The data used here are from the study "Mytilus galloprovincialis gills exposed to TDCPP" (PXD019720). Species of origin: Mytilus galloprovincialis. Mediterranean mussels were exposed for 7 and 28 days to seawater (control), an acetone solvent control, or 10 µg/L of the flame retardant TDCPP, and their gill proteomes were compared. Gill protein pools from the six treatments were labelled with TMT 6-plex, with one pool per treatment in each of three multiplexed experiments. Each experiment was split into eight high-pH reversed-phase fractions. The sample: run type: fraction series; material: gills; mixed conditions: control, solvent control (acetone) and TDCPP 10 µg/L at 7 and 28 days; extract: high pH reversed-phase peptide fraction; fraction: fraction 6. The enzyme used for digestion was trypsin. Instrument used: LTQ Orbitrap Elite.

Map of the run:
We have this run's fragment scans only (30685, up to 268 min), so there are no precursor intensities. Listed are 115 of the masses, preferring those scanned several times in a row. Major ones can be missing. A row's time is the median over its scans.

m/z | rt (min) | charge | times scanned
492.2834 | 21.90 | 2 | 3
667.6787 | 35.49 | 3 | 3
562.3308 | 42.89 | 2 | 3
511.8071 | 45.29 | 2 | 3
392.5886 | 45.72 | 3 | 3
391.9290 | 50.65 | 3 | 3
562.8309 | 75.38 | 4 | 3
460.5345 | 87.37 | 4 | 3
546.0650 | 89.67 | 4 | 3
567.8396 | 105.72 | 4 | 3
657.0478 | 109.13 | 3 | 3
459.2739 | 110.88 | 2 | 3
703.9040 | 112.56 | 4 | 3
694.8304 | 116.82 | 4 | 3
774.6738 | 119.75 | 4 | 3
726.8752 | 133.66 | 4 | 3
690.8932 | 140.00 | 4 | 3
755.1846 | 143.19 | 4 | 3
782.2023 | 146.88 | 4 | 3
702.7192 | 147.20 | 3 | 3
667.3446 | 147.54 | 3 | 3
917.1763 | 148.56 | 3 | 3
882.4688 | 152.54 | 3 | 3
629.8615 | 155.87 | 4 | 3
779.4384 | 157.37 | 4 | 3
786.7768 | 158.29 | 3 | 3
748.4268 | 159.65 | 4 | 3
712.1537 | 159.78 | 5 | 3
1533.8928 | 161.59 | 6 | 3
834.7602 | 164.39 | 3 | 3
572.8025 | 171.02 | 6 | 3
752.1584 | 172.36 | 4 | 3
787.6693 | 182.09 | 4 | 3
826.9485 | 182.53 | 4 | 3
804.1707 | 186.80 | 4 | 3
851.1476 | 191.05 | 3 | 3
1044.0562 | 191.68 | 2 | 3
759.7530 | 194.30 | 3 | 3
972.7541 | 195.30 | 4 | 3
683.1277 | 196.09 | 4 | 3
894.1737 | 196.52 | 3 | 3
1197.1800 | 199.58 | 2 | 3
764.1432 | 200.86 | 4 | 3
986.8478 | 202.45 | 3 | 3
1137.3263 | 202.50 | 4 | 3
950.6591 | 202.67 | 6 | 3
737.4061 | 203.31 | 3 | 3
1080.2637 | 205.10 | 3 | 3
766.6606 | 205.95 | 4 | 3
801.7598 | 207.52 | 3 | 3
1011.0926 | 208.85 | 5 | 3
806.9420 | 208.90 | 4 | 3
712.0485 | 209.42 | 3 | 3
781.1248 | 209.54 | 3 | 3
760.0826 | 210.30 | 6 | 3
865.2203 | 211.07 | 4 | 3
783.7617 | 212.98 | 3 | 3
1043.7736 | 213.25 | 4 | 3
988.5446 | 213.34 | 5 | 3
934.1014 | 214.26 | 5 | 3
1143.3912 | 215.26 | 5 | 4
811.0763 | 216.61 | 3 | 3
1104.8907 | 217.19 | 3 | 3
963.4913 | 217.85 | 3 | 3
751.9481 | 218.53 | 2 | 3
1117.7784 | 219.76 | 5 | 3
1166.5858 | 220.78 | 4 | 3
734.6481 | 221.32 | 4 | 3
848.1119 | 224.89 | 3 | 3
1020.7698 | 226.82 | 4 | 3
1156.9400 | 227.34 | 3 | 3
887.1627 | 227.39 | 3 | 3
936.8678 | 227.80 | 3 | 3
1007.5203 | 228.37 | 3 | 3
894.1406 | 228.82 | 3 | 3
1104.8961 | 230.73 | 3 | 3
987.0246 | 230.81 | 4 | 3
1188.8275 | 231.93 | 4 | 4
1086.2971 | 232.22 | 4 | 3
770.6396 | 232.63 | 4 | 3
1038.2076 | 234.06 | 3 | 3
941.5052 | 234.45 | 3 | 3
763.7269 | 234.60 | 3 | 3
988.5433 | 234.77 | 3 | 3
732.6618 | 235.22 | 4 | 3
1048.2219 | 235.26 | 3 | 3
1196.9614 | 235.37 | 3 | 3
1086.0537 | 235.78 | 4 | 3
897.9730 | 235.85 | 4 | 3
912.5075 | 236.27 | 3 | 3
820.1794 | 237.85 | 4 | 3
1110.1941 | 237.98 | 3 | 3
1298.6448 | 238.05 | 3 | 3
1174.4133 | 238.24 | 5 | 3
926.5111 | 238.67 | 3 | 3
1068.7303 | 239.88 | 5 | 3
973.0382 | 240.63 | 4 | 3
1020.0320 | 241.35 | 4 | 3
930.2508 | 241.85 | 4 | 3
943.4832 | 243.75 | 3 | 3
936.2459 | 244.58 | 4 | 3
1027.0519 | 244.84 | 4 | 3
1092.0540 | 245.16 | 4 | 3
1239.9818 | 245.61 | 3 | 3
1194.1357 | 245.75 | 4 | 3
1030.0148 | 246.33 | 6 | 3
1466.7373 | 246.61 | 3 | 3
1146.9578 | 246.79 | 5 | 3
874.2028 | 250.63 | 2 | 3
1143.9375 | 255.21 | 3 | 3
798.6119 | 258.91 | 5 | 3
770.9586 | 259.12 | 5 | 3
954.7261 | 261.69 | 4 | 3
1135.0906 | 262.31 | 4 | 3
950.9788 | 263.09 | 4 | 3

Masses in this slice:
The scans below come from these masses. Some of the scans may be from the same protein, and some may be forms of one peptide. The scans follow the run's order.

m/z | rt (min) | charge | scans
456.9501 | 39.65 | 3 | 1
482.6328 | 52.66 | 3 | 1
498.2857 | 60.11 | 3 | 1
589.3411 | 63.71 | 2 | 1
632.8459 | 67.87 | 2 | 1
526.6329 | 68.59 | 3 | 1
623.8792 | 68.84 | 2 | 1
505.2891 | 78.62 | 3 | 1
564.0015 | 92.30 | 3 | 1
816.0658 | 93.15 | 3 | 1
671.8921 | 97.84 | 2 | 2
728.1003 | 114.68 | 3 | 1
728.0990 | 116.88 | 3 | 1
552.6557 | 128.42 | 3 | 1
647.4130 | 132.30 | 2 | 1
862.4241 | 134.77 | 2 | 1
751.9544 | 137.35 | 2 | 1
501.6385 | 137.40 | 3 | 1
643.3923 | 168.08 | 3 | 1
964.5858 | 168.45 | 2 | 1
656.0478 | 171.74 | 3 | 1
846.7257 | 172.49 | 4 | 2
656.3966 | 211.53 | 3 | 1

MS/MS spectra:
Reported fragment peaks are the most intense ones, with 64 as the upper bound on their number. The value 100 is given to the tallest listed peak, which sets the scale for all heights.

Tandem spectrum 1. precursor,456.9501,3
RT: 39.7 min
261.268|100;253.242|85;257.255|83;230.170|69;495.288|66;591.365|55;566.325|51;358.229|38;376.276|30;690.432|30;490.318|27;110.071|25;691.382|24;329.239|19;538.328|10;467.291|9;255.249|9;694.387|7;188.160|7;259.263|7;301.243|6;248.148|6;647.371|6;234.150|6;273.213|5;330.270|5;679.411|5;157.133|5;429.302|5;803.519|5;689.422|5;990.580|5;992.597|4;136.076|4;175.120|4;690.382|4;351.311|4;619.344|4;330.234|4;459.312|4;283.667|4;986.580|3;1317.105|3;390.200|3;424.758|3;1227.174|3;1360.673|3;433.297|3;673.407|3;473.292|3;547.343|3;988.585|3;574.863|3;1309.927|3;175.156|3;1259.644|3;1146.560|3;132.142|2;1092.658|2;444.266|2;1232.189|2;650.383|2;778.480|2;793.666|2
Assigned peaks: 376.28: y1 +K(+229.16) | 490.32: y2 +N | 591.37: y3 +T | 690.43: y4 +V | 803.52: y5 +I | 358.23: b1 +(+229.16)-Q | 495.29: b2 +H | 248.15: b2++ | 566.33: b3 +A | 283.67: b3++ | 679.41: b4 +I | 778.48: b5 +V | 473.29: y2-NH3 | 673.41: y4-NH3 | 330.23: a1 | 467.29: a2 | 538.33: a3 | 110.07: imm H | 230.17: whole tag
Sequences that fit:
  (+229.16)-QHAIVTNK(+229.16) (confidence 99%)

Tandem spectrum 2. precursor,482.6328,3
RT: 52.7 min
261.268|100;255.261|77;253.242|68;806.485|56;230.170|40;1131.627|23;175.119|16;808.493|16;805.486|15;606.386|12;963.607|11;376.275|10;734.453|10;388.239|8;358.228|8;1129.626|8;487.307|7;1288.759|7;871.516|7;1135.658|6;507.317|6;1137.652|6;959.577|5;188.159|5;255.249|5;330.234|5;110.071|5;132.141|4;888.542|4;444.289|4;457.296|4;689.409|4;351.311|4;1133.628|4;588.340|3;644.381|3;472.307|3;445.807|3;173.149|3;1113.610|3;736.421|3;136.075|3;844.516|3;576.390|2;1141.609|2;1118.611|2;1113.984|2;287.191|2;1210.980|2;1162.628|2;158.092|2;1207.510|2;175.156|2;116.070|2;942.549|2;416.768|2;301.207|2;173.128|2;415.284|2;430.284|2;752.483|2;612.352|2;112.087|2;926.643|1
Assigned peaks: 175.12: y1 +R | 888.54: y6 | 959.58: y7 +A | 287.19: b1 +(+229.16)-G | 388.24: b2 +T | 487.31: b3 +V | 158.09: y1-NH3 | 871.52: y6-NH3 | 942.55: y7-NH3 | 112.09: imm R-NH3 | 230.17: whole tag
Sequences that fit:
  (+229.16)-GTVAGGK(+229.16)LER (confidence 90%)

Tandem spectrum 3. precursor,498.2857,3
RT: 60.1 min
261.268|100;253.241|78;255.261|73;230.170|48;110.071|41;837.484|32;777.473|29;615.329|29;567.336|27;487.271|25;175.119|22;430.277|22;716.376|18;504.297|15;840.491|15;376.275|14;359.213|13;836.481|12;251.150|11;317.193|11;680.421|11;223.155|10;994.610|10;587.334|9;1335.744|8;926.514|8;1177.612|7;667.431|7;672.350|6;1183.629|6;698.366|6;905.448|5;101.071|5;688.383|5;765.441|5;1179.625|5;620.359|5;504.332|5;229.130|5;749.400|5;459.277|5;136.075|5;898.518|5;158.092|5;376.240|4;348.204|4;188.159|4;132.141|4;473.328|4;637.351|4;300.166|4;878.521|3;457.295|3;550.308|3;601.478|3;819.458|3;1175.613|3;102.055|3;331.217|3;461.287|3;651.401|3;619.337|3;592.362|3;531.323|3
Assigned peaks: 175.12: y1 +R | 317.19: y3 +AA | 430.28: y4 +I | 567.34: y5 +H | 680.42: y6 +L | 777.47: y7 +P | 878.52: y8 +T | 359.21: b1 +(+229.16)-E | 487.27: b2 +Q | 615.33: b3 +Q | 716.38: b4 +T | 926.51: b6 +PL | 158.09: y1-NH3 | 229.13: y2-NH3 | 300.17: y3-NH3 | 550.31: y5-NH3 | 698.37: b4-H2O | 331.22: a1 | 459.28: a2 | 587.33: a3 | 688.38: a4 | 898.52: a6 | 348.20: internal PLH | 461.29: internal PLHI | 101.07: imm Q | 102.06: imm E | 110.07: imm H | 230.17: whole tag
Sequences that fit:
  (+229.16)-EQQTPLHIAAR (confidence 99%)

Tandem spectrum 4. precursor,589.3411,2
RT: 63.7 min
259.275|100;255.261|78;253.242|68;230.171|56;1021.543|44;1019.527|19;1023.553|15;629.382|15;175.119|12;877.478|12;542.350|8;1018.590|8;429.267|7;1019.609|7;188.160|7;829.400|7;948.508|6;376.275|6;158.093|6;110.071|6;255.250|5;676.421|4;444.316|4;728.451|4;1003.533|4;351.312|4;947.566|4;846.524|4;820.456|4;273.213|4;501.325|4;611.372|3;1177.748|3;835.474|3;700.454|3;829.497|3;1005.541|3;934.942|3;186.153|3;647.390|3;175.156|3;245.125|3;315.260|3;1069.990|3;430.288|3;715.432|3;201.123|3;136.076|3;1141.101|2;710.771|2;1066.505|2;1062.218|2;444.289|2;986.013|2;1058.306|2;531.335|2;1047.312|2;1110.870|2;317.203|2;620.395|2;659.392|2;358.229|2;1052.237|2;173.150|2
Assigned peaks: 175.12: y1 +R | 820.46: y8 | 877.48: y9 +G | 358.23: b2 +(+229.16)-AG | 429.27: b3 +A | 542.35: b4 +L | 629.38: b5 +S | 728.45: b6 +V | 829.50: b7 +T | 158.09: y1-NH3 | 245.13: y2-NH3 | 611.37: b5-H2O | 273.21: a1 | 700.45: a6 | 230.17: whole tag
Sequences that fit:
  (+229.16)-AGALSVTSSR (confidence 90%)

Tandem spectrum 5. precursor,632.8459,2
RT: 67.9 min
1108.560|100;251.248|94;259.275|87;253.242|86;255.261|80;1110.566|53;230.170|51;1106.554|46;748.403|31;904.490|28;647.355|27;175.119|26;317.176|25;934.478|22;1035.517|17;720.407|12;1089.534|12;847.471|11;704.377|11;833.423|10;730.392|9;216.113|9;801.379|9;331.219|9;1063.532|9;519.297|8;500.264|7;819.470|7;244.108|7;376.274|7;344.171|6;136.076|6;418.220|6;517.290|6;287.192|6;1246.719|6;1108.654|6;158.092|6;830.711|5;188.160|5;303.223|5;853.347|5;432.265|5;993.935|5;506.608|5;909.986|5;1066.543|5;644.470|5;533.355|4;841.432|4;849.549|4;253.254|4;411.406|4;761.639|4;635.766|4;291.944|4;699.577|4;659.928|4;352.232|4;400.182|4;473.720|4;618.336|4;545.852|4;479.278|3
Assigned peaks: 175.12: y1 +R | 418.22: y3 +GW | 517.29: y4 +V | 618.34: y5 +T | 833.42: y7 +SQ | 934.48: y8 +T | 331.22: b1 +(+229.16)-T | 432.27: b2 +T | 519.30: b3 +S | 647.36: b4 +Q | 748.40: b5 +T | 847.47: b6 +V | 904.49: b7 +G | 158.09: y1-NH3 | 344.17: y2-NH3 | 500.26: y4-NH3 | 730.39: b5-H2O | 303.22: a1 | 720.41: a5 | 230.17: whole tag
Sequences that fit:
  (+229.16)-TTSQTVGWR (confidence 99%)

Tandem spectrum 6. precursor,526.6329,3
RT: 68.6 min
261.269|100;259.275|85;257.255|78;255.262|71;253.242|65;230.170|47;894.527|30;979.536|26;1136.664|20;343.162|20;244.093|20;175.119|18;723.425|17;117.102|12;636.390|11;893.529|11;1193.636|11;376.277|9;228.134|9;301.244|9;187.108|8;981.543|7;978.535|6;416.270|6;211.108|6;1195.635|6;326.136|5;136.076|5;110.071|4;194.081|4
Assigned peaks: none made
Sequences that fit: unidentified

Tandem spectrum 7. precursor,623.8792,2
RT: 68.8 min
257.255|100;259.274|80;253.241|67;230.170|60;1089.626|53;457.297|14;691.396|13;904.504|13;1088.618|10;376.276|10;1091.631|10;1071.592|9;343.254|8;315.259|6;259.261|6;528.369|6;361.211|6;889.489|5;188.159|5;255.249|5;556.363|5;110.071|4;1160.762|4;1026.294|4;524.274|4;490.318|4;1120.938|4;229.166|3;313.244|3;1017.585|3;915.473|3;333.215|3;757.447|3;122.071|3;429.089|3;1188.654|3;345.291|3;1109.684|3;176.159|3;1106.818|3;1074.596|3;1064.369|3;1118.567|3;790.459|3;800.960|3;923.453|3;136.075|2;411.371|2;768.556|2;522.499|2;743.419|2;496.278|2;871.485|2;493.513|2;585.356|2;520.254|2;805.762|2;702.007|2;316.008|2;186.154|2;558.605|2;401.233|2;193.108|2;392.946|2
Assigned peaks: 376.28: y1 +K(+229.16) | 490.32: y2 +N | 691.40: y4 +SN | 790.46: y5 +V | 904.50: y6 +N | 343.25: b1 +(+229.16)-L | 457.30: b2 +N | 556.36: b3 +V | 757.45: b5 +SN | 871.49: b6 +N | 315.26: a1 | 528.37: a3 | 230.17: whole tag
Sequences that fit:
  (+229.16)-LNVSNNK(+229.16) (confidence 90%)

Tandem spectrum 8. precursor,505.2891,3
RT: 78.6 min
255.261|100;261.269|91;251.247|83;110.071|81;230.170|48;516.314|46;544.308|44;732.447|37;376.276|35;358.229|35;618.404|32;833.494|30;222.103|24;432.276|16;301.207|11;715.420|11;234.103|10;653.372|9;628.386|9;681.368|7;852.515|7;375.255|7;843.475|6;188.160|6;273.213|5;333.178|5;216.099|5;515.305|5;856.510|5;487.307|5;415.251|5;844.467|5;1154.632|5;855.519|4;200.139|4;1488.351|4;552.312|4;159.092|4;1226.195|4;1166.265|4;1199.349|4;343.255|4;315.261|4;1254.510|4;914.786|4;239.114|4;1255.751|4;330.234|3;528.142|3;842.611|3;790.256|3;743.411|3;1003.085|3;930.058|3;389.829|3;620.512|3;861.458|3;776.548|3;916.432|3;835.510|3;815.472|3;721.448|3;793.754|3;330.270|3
Assigned peaks: 376.28: y1 +K(+229.16) | 618.40: y3 +LE | 732.45: y4 +N | 833.49: y5 +T | 301.21: b1 +(+229.16)-A | 358.23: b2 +G | 544.31: b3 +W | 681.37: b4 +H | 487.31: y2-H2O | 715.42: y4-NH3 | 273.21: a1 | 330.23: a2 | 516.31: a3 | 653.37: a4 | 216.10: internal TN | 239.11: internal HT | 110.07: imm H | 159.09: imm W | 230.17: whole tag
Sequences that fit:
  (+229.16)-AGWHTNLEK(+229.16) (confidence 99%)

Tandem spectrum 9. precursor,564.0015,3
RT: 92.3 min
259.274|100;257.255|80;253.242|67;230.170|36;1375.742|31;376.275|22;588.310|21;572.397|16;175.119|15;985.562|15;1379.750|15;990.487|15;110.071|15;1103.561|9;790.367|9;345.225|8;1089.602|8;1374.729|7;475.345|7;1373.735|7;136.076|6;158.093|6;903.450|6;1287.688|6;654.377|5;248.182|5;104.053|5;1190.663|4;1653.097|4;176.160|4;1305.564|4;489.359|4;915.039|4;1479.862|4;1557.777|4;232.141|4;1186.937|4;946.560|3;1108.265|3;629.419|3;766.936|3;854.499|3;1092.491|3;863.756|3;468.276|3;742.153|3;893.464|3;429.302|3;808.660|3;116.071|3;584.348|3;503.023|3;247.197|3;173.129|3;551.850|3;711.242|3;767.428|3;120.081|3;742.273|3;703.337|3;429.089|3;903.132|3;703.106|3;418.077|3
Assigned peaks: 175.12: y1 +R | 232.14: y2 +G | 345.23: y3 +I | 588.31: y5 +NE | 703.34: y6 +D | 790.37: y7 +S | 903.45: y8 +L | 990.49: y9 +S | 1103.56: y10 +L | 551.85: b6++ | 158.09: y1-NH3 | 230.17: whole tag
Sequences that fit:
  (+229.16)-K(+229.16)LSLSDNEIGR (confidence 99%)

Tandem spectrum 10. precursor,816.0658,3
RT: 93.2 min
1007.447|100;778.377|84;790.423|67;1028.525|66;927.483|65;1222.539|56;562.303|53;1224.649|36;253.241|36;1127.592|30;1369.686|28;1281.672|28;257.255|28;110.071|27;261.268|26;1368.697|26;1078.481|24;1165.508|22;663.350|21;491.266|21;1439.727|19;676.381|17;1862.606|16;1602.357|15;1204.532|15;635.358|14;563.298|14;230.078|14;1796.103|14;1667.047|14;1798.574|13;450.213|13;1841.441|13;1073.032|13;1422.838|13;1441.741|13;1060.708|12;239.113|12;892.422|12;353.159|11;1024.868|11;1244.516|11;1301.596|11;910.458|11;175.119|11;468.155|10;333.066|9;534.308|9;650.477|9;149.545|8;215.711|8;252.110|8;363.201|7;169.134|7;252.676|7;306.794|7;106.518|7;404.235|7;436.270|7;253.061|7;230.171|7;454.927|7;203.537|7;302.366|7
Assigned peaks: 175.12: y1 +R | 450.21: y4 +MSG | 563.30: y5 +L | 676.38: y6 +I | 790.42: y7 +N | 927.48: y8 +H | 1028.53: y9 +T | 1127.59: y10 +V | 1224.65: y11 +P | 1281.67: y12 +G | 1368.70: y13 +S | 1439.73: y14 +A | 404.24: b2 +(+229.16)-SS | 491.27: b3 +S | 562.30: b4 +A | 663.35: b5 +T | 778.38: b6 +D | 892.42: b7 +N | 1007.45: b8 +D | 1078.48: b9 +A | 1165.51: b10 +S | 1222.54: b11 +G | 910.46: y8-NH3 | 1204.53: b11-H2O | 534.31: a4 | 635.36: a5 | 230.08: internal DN | 239.11: internal TH | 252.11: internal HN | 353.16: internal THN | 110.07: imm H | 230.17: whole tag
Sequences that fit:
  (+229.16)-SSSATDNDASGPVTHNILMSGR (confidence 99%)

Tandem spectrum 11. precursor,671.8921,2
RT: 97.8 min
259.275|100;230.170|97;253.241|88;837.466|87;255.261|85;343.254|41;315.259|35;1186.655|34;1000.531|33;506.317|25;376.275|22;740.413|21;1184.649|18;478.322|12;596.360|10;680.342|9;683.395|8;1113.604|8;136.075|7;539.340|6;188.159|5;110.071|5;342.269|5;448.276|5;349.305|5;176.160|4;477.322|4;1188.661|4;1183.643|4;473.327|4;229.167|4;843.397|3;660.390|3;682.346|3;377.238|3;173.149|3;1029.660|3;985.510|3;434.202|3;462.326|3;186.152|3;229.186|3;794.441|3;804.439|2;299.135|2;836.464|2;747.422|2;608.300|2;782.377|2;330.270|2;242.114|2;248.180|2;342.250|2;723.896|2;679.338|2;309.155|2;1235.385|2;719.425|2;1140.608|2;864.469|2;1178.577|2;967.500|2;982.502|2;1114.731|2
Assigned peaks: 376.28: y1 +K(+229.16) | 539.34: y2 +Y | 596.36: y3 +G | 683.40: y4 +S | 740.41: y5 +G | 837.47: y6 +P | 1000.53: y7 +Y | 343.25: b1 +(+229.16)-I | 506.32: b2 +Y | 660.39: b4 +PG | 747.42: b5 +S | 804.44: b6 +G | 967.50: b7 +Y | 315.26: a1 | 478.32: a2 | 719.43: a5 | 242.11: internal PGS | 299.14: internal PGSG | 136.08: imm Y | 230.17: whole tag
Sequences that fit:
  (+229.16)-IYPGSGYK(+229.16) (confidence 99%)

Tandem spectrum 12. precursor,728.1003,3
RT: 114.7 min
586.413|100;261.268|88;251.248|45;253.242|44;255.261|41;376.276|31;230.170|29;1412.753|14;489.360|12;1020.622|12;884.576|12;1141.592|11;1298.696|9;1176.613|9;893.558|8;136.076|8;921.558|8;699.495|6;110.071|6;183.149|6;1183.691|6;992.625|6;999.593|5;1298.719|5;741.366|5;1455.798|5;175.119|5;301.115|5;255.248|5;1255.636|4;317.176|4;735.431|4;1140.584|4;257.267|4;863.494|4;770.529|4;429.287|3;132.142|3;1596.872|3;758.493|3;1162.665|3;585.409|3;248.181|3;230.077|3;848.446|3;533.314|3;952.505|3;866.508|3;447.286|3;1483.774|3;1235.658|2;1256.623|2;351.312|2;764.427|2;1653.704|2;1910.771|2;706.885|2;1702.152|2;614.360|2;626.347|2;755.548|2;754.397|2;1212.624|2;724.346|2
Assigned peaks: 376.28: y1 +K(+229.16) | 489.36: y2 +I | 586.41: y3 +P | 699.50: y4 +I | 770.53: y5 +A | 884.58: y6 +N | 999.59: y7 +N(+0.98) | 1162.67: y8 +Y | 758.49: b3 +(+229.16)-GK(+229.16)N | 921.56: b4 +Y | 1020.62: b5 +V | 1183.69: b6 +Y | 1298.72: b7 +N(+0.98) | 1412.75: b8 +N | 706.89: b8++ | 1483.77: b9 +A | 1596.87: b10 +I | 893.56: a4 | 992.63: a5 | 1455.80: a9 | 301.12: internal N(+0.98)NA | 136.08: imm Y | 230.17: whole tag
Sequences that fit:
  (+229.16)-GK(+229.16)NYVYN(+0.98)NAIPIK(+229.16) (confidence 99%)

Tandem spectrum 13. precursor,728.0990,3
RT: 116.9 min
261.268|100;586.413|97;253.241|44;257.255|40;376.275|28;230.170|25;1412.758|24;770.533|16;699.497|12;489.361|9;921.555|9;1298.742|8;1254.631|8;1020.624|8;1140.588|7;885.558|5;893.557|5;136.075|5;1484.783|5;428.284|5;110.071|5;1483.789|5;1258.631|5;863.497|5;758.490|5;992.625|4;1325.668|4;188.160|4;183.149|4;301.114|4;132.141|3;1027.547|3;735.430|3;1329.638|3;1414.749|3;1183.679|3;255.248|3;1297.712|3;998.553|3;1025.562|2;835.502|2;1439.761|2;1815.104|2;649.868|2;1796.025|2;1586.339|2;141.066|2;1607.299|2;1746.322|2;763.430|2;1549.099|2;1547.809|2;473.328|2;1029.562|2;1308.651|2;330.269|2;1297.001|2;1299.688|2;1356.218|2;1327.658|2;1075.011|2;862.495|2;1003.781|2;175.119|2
The same precursor as scan 12, but 2 min later. A modification may sit on another residue here, which would move the fragments between the two sites. Shared peaks include scan 12's b6, b8, b9, y1, y2, y3, y4 and y5.
Assigned peaks: 376.28: y1 +K(+229.16) | 489.36: y2 +I | 586.41: y3 +P | 699.50: y4 +I | 770.53: y5 +A | 885.56: y6 +N(+0.98) | 758.49: b3 +(+229.16)-GK(+229.16)N | 921.56: b4 +Y | 1020.62: b5 +V | 1183.68: b6 +Y | 1412.76: b8 +NN(+0.98) | 1483.79: b9 +A | 893.56: a4 | 992.63: a5 | 301.11: internal NN(+0.98)A | 136.08: imm Y | 230.17: whole tag | 1484.78: b9 M+1
Sequences that fit:
  (+229.16)-GK(+229.16)NYVYNN(+0.98)AIPIK(+229.16) (confidence 98%)

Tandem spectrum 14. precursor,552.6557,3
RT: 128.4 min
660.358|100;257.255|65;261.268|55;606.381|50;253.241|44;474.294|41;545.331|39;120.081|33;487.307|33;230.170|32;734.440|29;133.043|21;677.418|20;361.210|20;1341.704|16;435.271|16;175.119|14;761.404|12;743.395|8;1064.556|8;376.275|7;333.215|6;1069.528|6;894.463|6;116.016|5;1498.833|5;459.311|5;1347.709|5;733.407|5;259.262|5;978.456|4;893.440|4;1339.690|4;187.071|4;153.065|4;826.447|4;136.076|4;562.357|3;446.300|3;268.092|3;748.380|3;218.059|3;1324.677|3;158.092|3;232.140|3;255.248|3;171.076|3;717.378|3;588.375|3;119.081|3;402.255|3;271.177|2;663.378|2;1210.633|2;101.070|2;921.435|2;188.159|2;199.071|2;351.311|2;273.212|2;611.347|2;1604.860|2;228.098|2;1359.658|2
Assigned peaks: 175.12: y1 +R | 435.27: y3 +FL | 663.38: y5 +LD | 826.45: y6 +Y | 1069.53: y8 +NE | 611.35: b6++ | 158.09: y1-NH3 | 271.18: y2-NH3 | 120.08: imm F | 136.08: imm Y | 230.17: whole tag
Sequences that fit:
  (+229.16)-K(+229.16)NEYLDFLR (confidence 99%)

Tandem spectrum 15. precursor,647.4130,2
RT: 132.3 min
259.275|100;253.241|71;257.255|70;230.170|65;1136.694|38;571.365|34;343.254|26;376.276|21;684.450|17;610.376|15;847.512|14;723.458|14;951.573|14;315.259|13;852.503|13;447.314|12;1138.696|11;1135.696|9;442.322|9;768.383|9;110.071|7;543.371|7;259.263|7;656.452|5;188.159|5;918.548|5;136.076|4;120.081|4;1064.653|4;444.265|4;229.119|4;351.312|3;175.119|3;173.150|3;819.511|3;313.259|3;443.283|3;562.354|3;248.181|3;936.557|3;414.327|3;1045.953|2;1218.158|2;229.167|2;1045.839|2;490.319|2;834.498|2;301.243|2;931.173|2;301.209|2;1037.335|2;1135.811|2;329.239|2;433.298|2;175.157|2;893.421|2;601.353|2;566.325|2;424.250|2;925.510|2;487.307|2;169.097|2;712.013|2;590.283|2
Assigned peaks: 376.28: y1 +K(+229.16) | 447.31: y2 +A | 610.38: y3 +Y | 723.46: y4 +L | 852.50: y5 +E | 951.57: y6 +V | 343.25: b1 +(+229.16)-L | 442.32: b2 +V | 571.37: b3 +E | 684.45: b4 +L | 847.51: b5 +Y | 918.55: b6 +A | 834.50: y5-H2O | 315.26: a1 | 414.33: a2 | 543.37: a3 | 656.45: a4 | 136.08: imm Y | 230.17: whole tag
Sequences that fit:
  (+229.16)-LVELYAK(+229.16) (confidence 99%)

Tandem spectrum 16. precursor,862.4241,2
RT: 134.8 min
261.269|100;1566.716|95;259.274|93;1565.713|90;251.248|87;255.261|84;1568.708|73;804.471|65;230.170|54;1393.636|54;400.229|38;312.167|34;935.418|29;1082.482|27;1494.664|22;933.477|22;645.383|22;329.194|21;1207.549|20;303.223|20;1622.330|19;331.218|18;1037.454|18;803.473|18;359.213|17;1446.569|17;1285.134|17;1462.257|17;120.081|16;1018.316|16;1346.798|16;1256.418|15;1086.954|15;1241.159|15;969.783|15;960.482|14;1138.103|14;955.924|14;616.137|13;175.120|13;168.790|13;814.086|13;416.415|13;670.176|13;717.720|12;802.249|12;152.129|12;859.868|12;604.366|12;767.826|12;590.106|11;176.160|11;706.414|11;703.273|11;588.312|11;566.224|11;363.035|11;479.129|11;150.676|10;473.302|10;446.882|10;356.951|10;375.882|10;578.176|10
Assigned peaks: 175.12: y1 +R | 329.19: y3 +PG | 400.23: y4 +A | 933.48: y9 | 1207.55: y11 +NC(+57.02) | 1393.64: y12 +W | 331.22: b1 +(+229.16)-T | 935.42: b6 | 1082.48: b7 +F | 312.17: y3-NH3 | 303.22: a1 | 120.08: imm F | 230.17: whole tag
Sequences that fit:
  (+229.16)-TWNC(+57.02)SGFLEAPGR (confidence 99%)

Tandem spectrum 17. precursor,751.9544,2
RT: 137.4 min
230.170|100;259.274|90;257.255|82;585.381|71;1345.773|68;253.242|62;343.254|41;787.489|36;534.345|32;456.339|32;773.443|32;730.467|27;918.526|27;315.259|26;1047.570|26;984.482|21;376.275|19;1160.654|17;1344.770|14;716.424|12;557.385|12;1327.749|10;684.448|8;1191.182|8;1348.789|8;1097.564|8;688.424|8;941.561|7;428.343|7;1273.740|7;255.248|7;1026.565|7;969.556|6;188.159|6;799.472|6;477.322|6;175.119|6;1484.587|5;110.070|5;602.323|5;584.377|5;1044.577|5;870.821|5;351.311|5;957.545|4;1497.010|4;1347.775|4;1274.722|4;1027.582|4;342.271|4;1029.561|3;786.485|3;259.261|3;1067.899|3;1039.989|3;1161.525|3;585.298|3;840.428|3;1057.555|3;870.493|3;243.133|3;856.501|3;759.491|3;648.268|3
Assigned peaks: 376.28: y1 +K(+229.16) | 477.32: y2 +T | 534.35: y3 +G | 730.47: y5 +PV | 787.49: y6 +G | 918.53: y7 +M | 1047.57: y8 +E | 1160.65: y9 +L | 343.25: b1 +(+229.16)-I | 456.34: b2 +L | 585.38: b3 +E | 716.42: b4 +M | 773.44: b5 +G | 870.49: b6 +P | 969.56: b7 +V | 1029.56: y8-H2O | 315.26: a1 | 428.34: a2 | 557.39: a3 | 688.42: a4 | 243.13: internal LE | 230.17: whole tag
Sequences that fit:
  (+229.16)-ILEMGPVGTK(+229.16) (confidence 99%)

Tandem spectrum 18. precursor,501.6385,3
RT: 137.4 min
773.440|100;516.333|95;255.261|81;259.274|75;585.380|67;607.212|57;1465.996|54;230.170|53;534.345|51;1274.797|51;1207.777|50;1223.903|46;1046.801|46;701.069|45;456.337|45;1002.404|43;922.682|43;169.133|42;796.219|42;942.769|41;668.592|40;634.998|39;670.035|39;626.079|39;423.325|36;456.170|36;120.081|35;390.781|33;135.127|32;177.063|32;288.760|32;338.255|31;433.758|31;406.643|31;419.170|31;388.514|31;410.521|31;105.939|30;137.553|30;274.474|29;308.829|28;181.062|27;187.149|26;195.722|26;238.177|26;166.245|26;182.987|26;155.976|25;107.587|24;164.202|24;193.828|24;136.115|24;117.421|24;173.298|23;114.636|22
The same neutral mass as scan 17, at another charge and at about the same time. The peaks in common include that scan's b2, b3, b5 and y3.
Assigned peaks: 534.35: y3 +GTK(+229.16) | 456.34: b2 +(+229.16)-IL | 585.38: b3 +E | 773.44: b5 +MG | 516.33: y3-H2O | 230.17: whole tag
Sequences that fit:
  (+229.16)-ILEMGPVGTK(+229.16) (confidence 90%)

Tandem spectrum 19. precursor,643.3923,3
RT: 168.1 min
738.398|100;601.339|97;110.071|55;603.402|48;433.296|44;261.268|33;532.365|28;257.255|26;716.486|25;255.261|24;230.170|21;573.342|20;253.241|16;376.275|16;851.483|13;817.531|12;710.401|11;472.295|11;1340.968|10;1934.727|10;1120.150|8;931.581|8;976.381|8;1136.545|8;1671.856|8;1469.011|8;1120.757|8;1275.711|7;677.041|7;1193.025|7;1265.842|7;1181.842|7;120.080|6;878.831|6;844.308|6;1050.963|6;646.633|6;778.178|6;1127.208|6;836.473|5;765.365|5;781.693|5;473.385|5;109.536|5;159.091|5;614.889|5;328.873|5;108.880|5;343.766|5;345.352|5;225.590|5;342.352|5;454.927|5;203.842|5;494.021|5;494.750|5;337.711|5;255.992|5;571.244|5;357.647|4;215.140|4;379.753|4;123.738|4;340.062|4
Assigned peaks: 376.28: y1 +K(+229.16) | 433.30: y2 +G | 532.37: y3 +V | 603.40: y4 +A | 716.49: y5 +I | 817.53: y6 +T | 472.30: b2 +(+229.16)-IE | 601.34: b3 +E | 738.40: b4 +H | 851.48: b5 +I | 573.34: a3 | 710.40: a4 | 215.14: internal TI | 110.07: imm H | 120.08: imm F | 230.17: whole tag
Sequences that fit:
  (+229.16)-IEEHILFTIAVGK(+229.16) (confidence 99%)

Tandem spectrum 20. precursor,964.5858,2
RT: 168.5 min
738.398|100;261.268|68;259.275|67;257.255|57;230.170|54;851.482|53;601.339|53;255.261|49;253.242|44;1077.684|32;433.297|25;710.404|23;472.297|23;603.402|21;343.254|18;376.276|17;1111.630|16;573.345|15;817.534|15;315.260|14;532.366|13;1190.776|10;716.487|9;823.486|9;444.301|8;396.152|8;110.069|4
Same neutral mass as scan 19, at another charge and at about the same time. Shared peaks include scan 19's b4, b5, y1, y2, y3, y4, y5 and y6.
Assigned peaks: 376.28: y1 +K(+229.16) | 433.30: y2 +G | 532.37: y3 +V | 603.40: y4 +A | 716.49: y5 +I | 817.53: y6 +T | 1077.68: y8 +LF | 1190.78: y9 +I | 343.25: b1 +(+229.16)-I | 472.30: b2 +E | 601.34: b3 +E | 738.40: b4 +H | 851.48: b5 +I | 1111.63: b7 +LF | 315.26: a1 | 444.30: a2 | 573.35: a3 | 710.40: a4 | 823.49: a5 | 396.15: internal EEH | 110.07: imm H | 230.17: whole tag
Sequences that fit:
  (+229.16)-IEEHILFTIAVGK(+229.16) (confidence 99%)

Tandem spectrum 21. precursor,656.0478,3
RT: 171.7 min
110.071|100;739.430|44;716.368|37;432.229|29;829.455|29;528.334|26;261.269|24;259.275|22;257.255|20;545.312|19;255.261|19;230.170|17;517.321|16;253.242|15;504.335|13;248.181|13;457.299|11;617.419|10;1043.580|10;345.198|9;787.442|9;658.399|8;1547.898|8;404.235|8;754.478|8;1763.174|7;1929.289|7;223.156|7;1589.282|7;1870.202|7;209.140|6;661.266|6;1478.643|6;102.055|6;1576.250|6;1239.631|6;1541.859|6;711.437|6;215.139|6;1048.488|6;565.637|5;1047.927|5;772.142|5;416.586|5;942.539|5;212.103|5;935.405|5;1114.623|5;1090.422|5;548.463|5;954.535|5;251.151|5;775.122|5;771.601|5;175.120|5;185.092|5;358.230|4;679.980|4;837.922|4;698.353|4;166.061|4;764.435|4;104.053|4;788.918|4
Assigned peaks: 175.12: y1 +R | 716.37: y7 | 829.46: y8 +I | 942.54: y9 +L | 1043.58: y10 +T | 1114.62: y11 +A | 358.23: b1 +(+229.16)-Q | 457.30: b2 +V | 528.33: b3 +A | 739.43: b5 +PN | 698.35: y7-H2O | 711.44: a5 | 102.06: imm E | 230.17: whole tag
Sequences that fit:
  (+229.16)-QVAPNLATLIGEQVGAR (confidence 99%)

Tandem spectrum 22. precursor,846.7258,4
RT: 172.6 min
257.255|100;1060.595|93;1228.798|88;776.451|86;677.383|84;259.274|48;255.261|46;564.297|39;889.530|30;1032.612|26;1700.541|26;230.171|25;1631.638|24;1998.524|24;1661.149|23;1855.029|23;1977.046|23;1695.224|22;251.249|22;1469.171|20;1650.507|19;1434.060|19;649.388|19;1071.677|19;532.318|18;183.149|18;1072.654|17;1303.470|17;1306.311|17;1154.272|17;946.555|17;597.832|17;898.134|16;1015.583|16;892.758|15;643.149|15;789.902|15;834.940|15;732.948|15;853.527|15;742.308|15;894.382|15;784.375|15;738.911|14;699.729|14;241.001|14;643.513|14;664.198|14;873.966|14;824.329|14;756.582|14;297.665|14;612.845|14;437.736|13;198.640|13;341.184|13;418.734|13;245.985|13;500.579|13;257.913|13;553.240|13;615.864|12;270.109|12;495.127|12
Assigned peaks: 1228.80: y7 | 564.30: b3 +(+229.16)-GYN | 677.38: b4 +I | 776.45: b5 +V | 889.53: b6 +L | 946.56: b7 +G | 1060.60: b8 +N | 649.39: a4 | 270.11: internal PDG | 230.17: whole tag
Sequences that fit:
  (+229.16)-GYNIVLGNPDGVNPLSGGSDPGILDK(+229.16)K(+229.16) (confidence 90%)

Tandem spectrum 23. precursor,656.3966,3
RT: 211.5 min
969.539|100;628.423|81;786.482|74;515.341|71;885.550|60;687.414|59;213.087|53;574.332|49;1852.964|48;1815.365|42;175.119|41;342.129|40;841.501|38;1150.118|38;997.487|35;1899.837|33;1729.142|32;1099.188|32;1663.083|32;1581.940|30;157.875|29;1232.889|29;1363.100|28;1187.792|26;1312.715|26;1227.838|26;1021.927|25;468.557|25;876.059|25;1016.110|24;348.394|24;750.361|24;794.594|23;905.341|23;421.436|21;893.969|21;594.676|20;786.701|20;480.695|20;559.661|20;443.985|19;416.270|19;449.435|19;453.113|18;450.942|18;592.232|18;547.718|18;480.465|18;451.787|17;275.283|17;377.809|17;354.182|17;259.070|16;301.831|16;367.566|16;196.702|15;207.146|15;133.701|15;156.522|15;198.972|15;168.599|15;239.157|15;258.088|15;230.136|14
Assigned peaks: 175.12: y1 +R | 574.33: y5 | 687.41: y6 +L | 786.48: y7 +V | 885.55: y8 +V | 416.27: b2 +(+229.16)-VS | 515.34: b3 +V | 628.42: b4 +I | 969.54: b7 +PDE | 342.13: internal PDE
Sequences that fit:
  (+229.16)-VSVIPDEIVVLTGLQR (confidence 99%)

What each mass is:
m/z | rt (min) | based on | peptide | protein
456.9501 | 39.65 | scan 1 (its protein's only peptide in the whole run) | (+229.16)-QHAIVTNK(+229.16) | Kinesin-like protein 6 (A0A8B6DI88) (rests on one peptide)
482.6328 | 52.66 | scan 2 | (+229.16)-GTVAGGK(+229.16)LER | Elongation factor Tu, mitochondrial (A0A8B6EGY0)
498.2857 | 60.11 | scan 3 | (+229.16)-EQQTPLHIAAR | Ankyrin (A0A8B6H9A3)
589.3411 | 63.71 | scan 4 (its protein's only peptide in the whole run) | (+229.16)-AGALSVTSSR | mitogen-activated protein kinase (A0A8B6G360) (rests on one peptide)
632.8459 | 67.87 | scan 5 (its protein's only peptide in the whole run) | (+229.16)-TTSQTVGWR | Uncharacterized protein (A0A8B6HI30) (rests on one peptide)
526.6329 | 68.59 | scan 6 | unassigned | -
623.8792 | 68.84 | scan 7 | (+229.16)-LNVSNNK(+229.16) | Disease resistance R13L4/SHOC-2-like LRR domain-containing protein (A0A8B6CF87)
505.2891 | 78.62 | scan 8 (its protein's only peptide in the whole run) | (+229.16)-AGWHTNLEK(+229.16) | Uncharacterized protein (A0A8B6FDW1) (rests on one peptide)
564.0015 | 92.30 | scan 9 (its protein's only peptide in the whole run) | (+229.16)-K(+229.16)LSLSDNEIGR | Protein scribble (A0A8B6BT87) (rests on one peptide)
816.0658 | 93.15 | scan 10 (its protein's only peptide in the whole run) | (+229.16)-SSSATDNDASGPVTHNILMSGR | Uncharacterized protein (A0A8B6G5H2) (rests on one peptide)
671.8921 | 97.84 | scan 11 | (+229.16)-IYPGSGYK(+229.16) | Ankyrin (A0A8B6H9A3)
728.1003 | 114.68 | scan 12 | (+229.16)-GK(+229.16)NYVYN(+0.98)NAIPIK(+229.16) | Niemann-Pick C2 protein (A0A8B6F0S7)
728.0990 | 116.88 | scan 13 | (+229.16)-GK(+229.16)NYVYNN(+0.98)AIPIK(+229.16) | Niemann-Pick C2 protein (A0A8B6F0S7)
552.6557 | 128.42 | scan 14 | (+229.16)-K(+229.16)NEYLDFLR | MACPF domain-containing protein (A0A8B6CM93)
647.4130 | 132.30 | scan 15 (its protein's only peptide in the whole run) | (+229.16)-LVELYAK(+229.16) | CAP-Gly domain-containing protein (A0A8B6BRJ0) (rests on one peptide)
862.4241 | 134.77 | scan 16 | (+229.16)-TWNC(+57.02)SGFLEAPGR | Elongation factor Tu, mitochondrial (A0A8B6EGY0)
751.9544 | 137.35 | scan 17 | (+229.16)-ILEMGPVGTK(+229.16) | Ankyrin (A0A8B6H9A3)
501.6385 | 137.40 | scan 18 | (+229.16)-ILEMGPVGTK(+229.16) | Ankyrin (A0A8B6H9A3)
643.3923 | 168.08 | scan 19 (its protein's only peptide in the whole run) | (+229.16)-IEEHILFTIAVGK(+229.16) | Uncharacterized protein (A0A8B6CU91) (rests on one peptide)
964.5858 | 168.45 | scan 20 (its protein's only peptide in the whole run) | (+229.16)-IEEHILFTIAVGK(+229.16) | Uncharacterized protein (A0A8B6CU91) (rests on one peptide)
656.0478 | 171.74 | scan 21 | (+229.16)-QVAPNLATLIGEQVGAR | Nucleolar protein 56 (A0A3L5TU74)
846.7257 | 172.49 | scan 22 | (+229.16)-GYNIVLGNPDGVNPLSGGSDPGILDK(+229.16)K(+229.16) | MACPF domain-containing protein (A0A8B6CM93)
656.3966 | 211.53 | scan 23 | (+229.16)-VSVIPDEIVVLTGLQR | Disease resistance R13L4/SHOC-2-like LRR domain-containing protein (A0A8B6CF87)

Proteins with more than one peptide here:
- Scans 2 and 16: 2 peptides of Elongation factor Tu, mitochondrial (MGAL_10B052720, A0A8B6EGY0). These scans cover residues 266-275 and 376-388 of its 461 residues.
- Scans 3, 11, 17 and 18: 3 peptides of Ankyrin (MGAL_10B052103, A0A8B6H9A3). These scans cover residues 454-464, 999-1006 and 1181-1190 of its 1193 residues.
- Scans 7 and 23: 2 peptides of Disease resistance R13L4/SHOC-2-like LRR domain-containing protein (MGAL_10B024349, A0A8B6CF87). These scans cover residues 200-206 and 299-314 of its 606 residues.
- Scans 14 and 22: 2 peptides of MACPF domain-containing protein (MGAL_10B031320, A0A8B6CM93). These scans cover residues 26-52 and 174-182 of its 543 residues.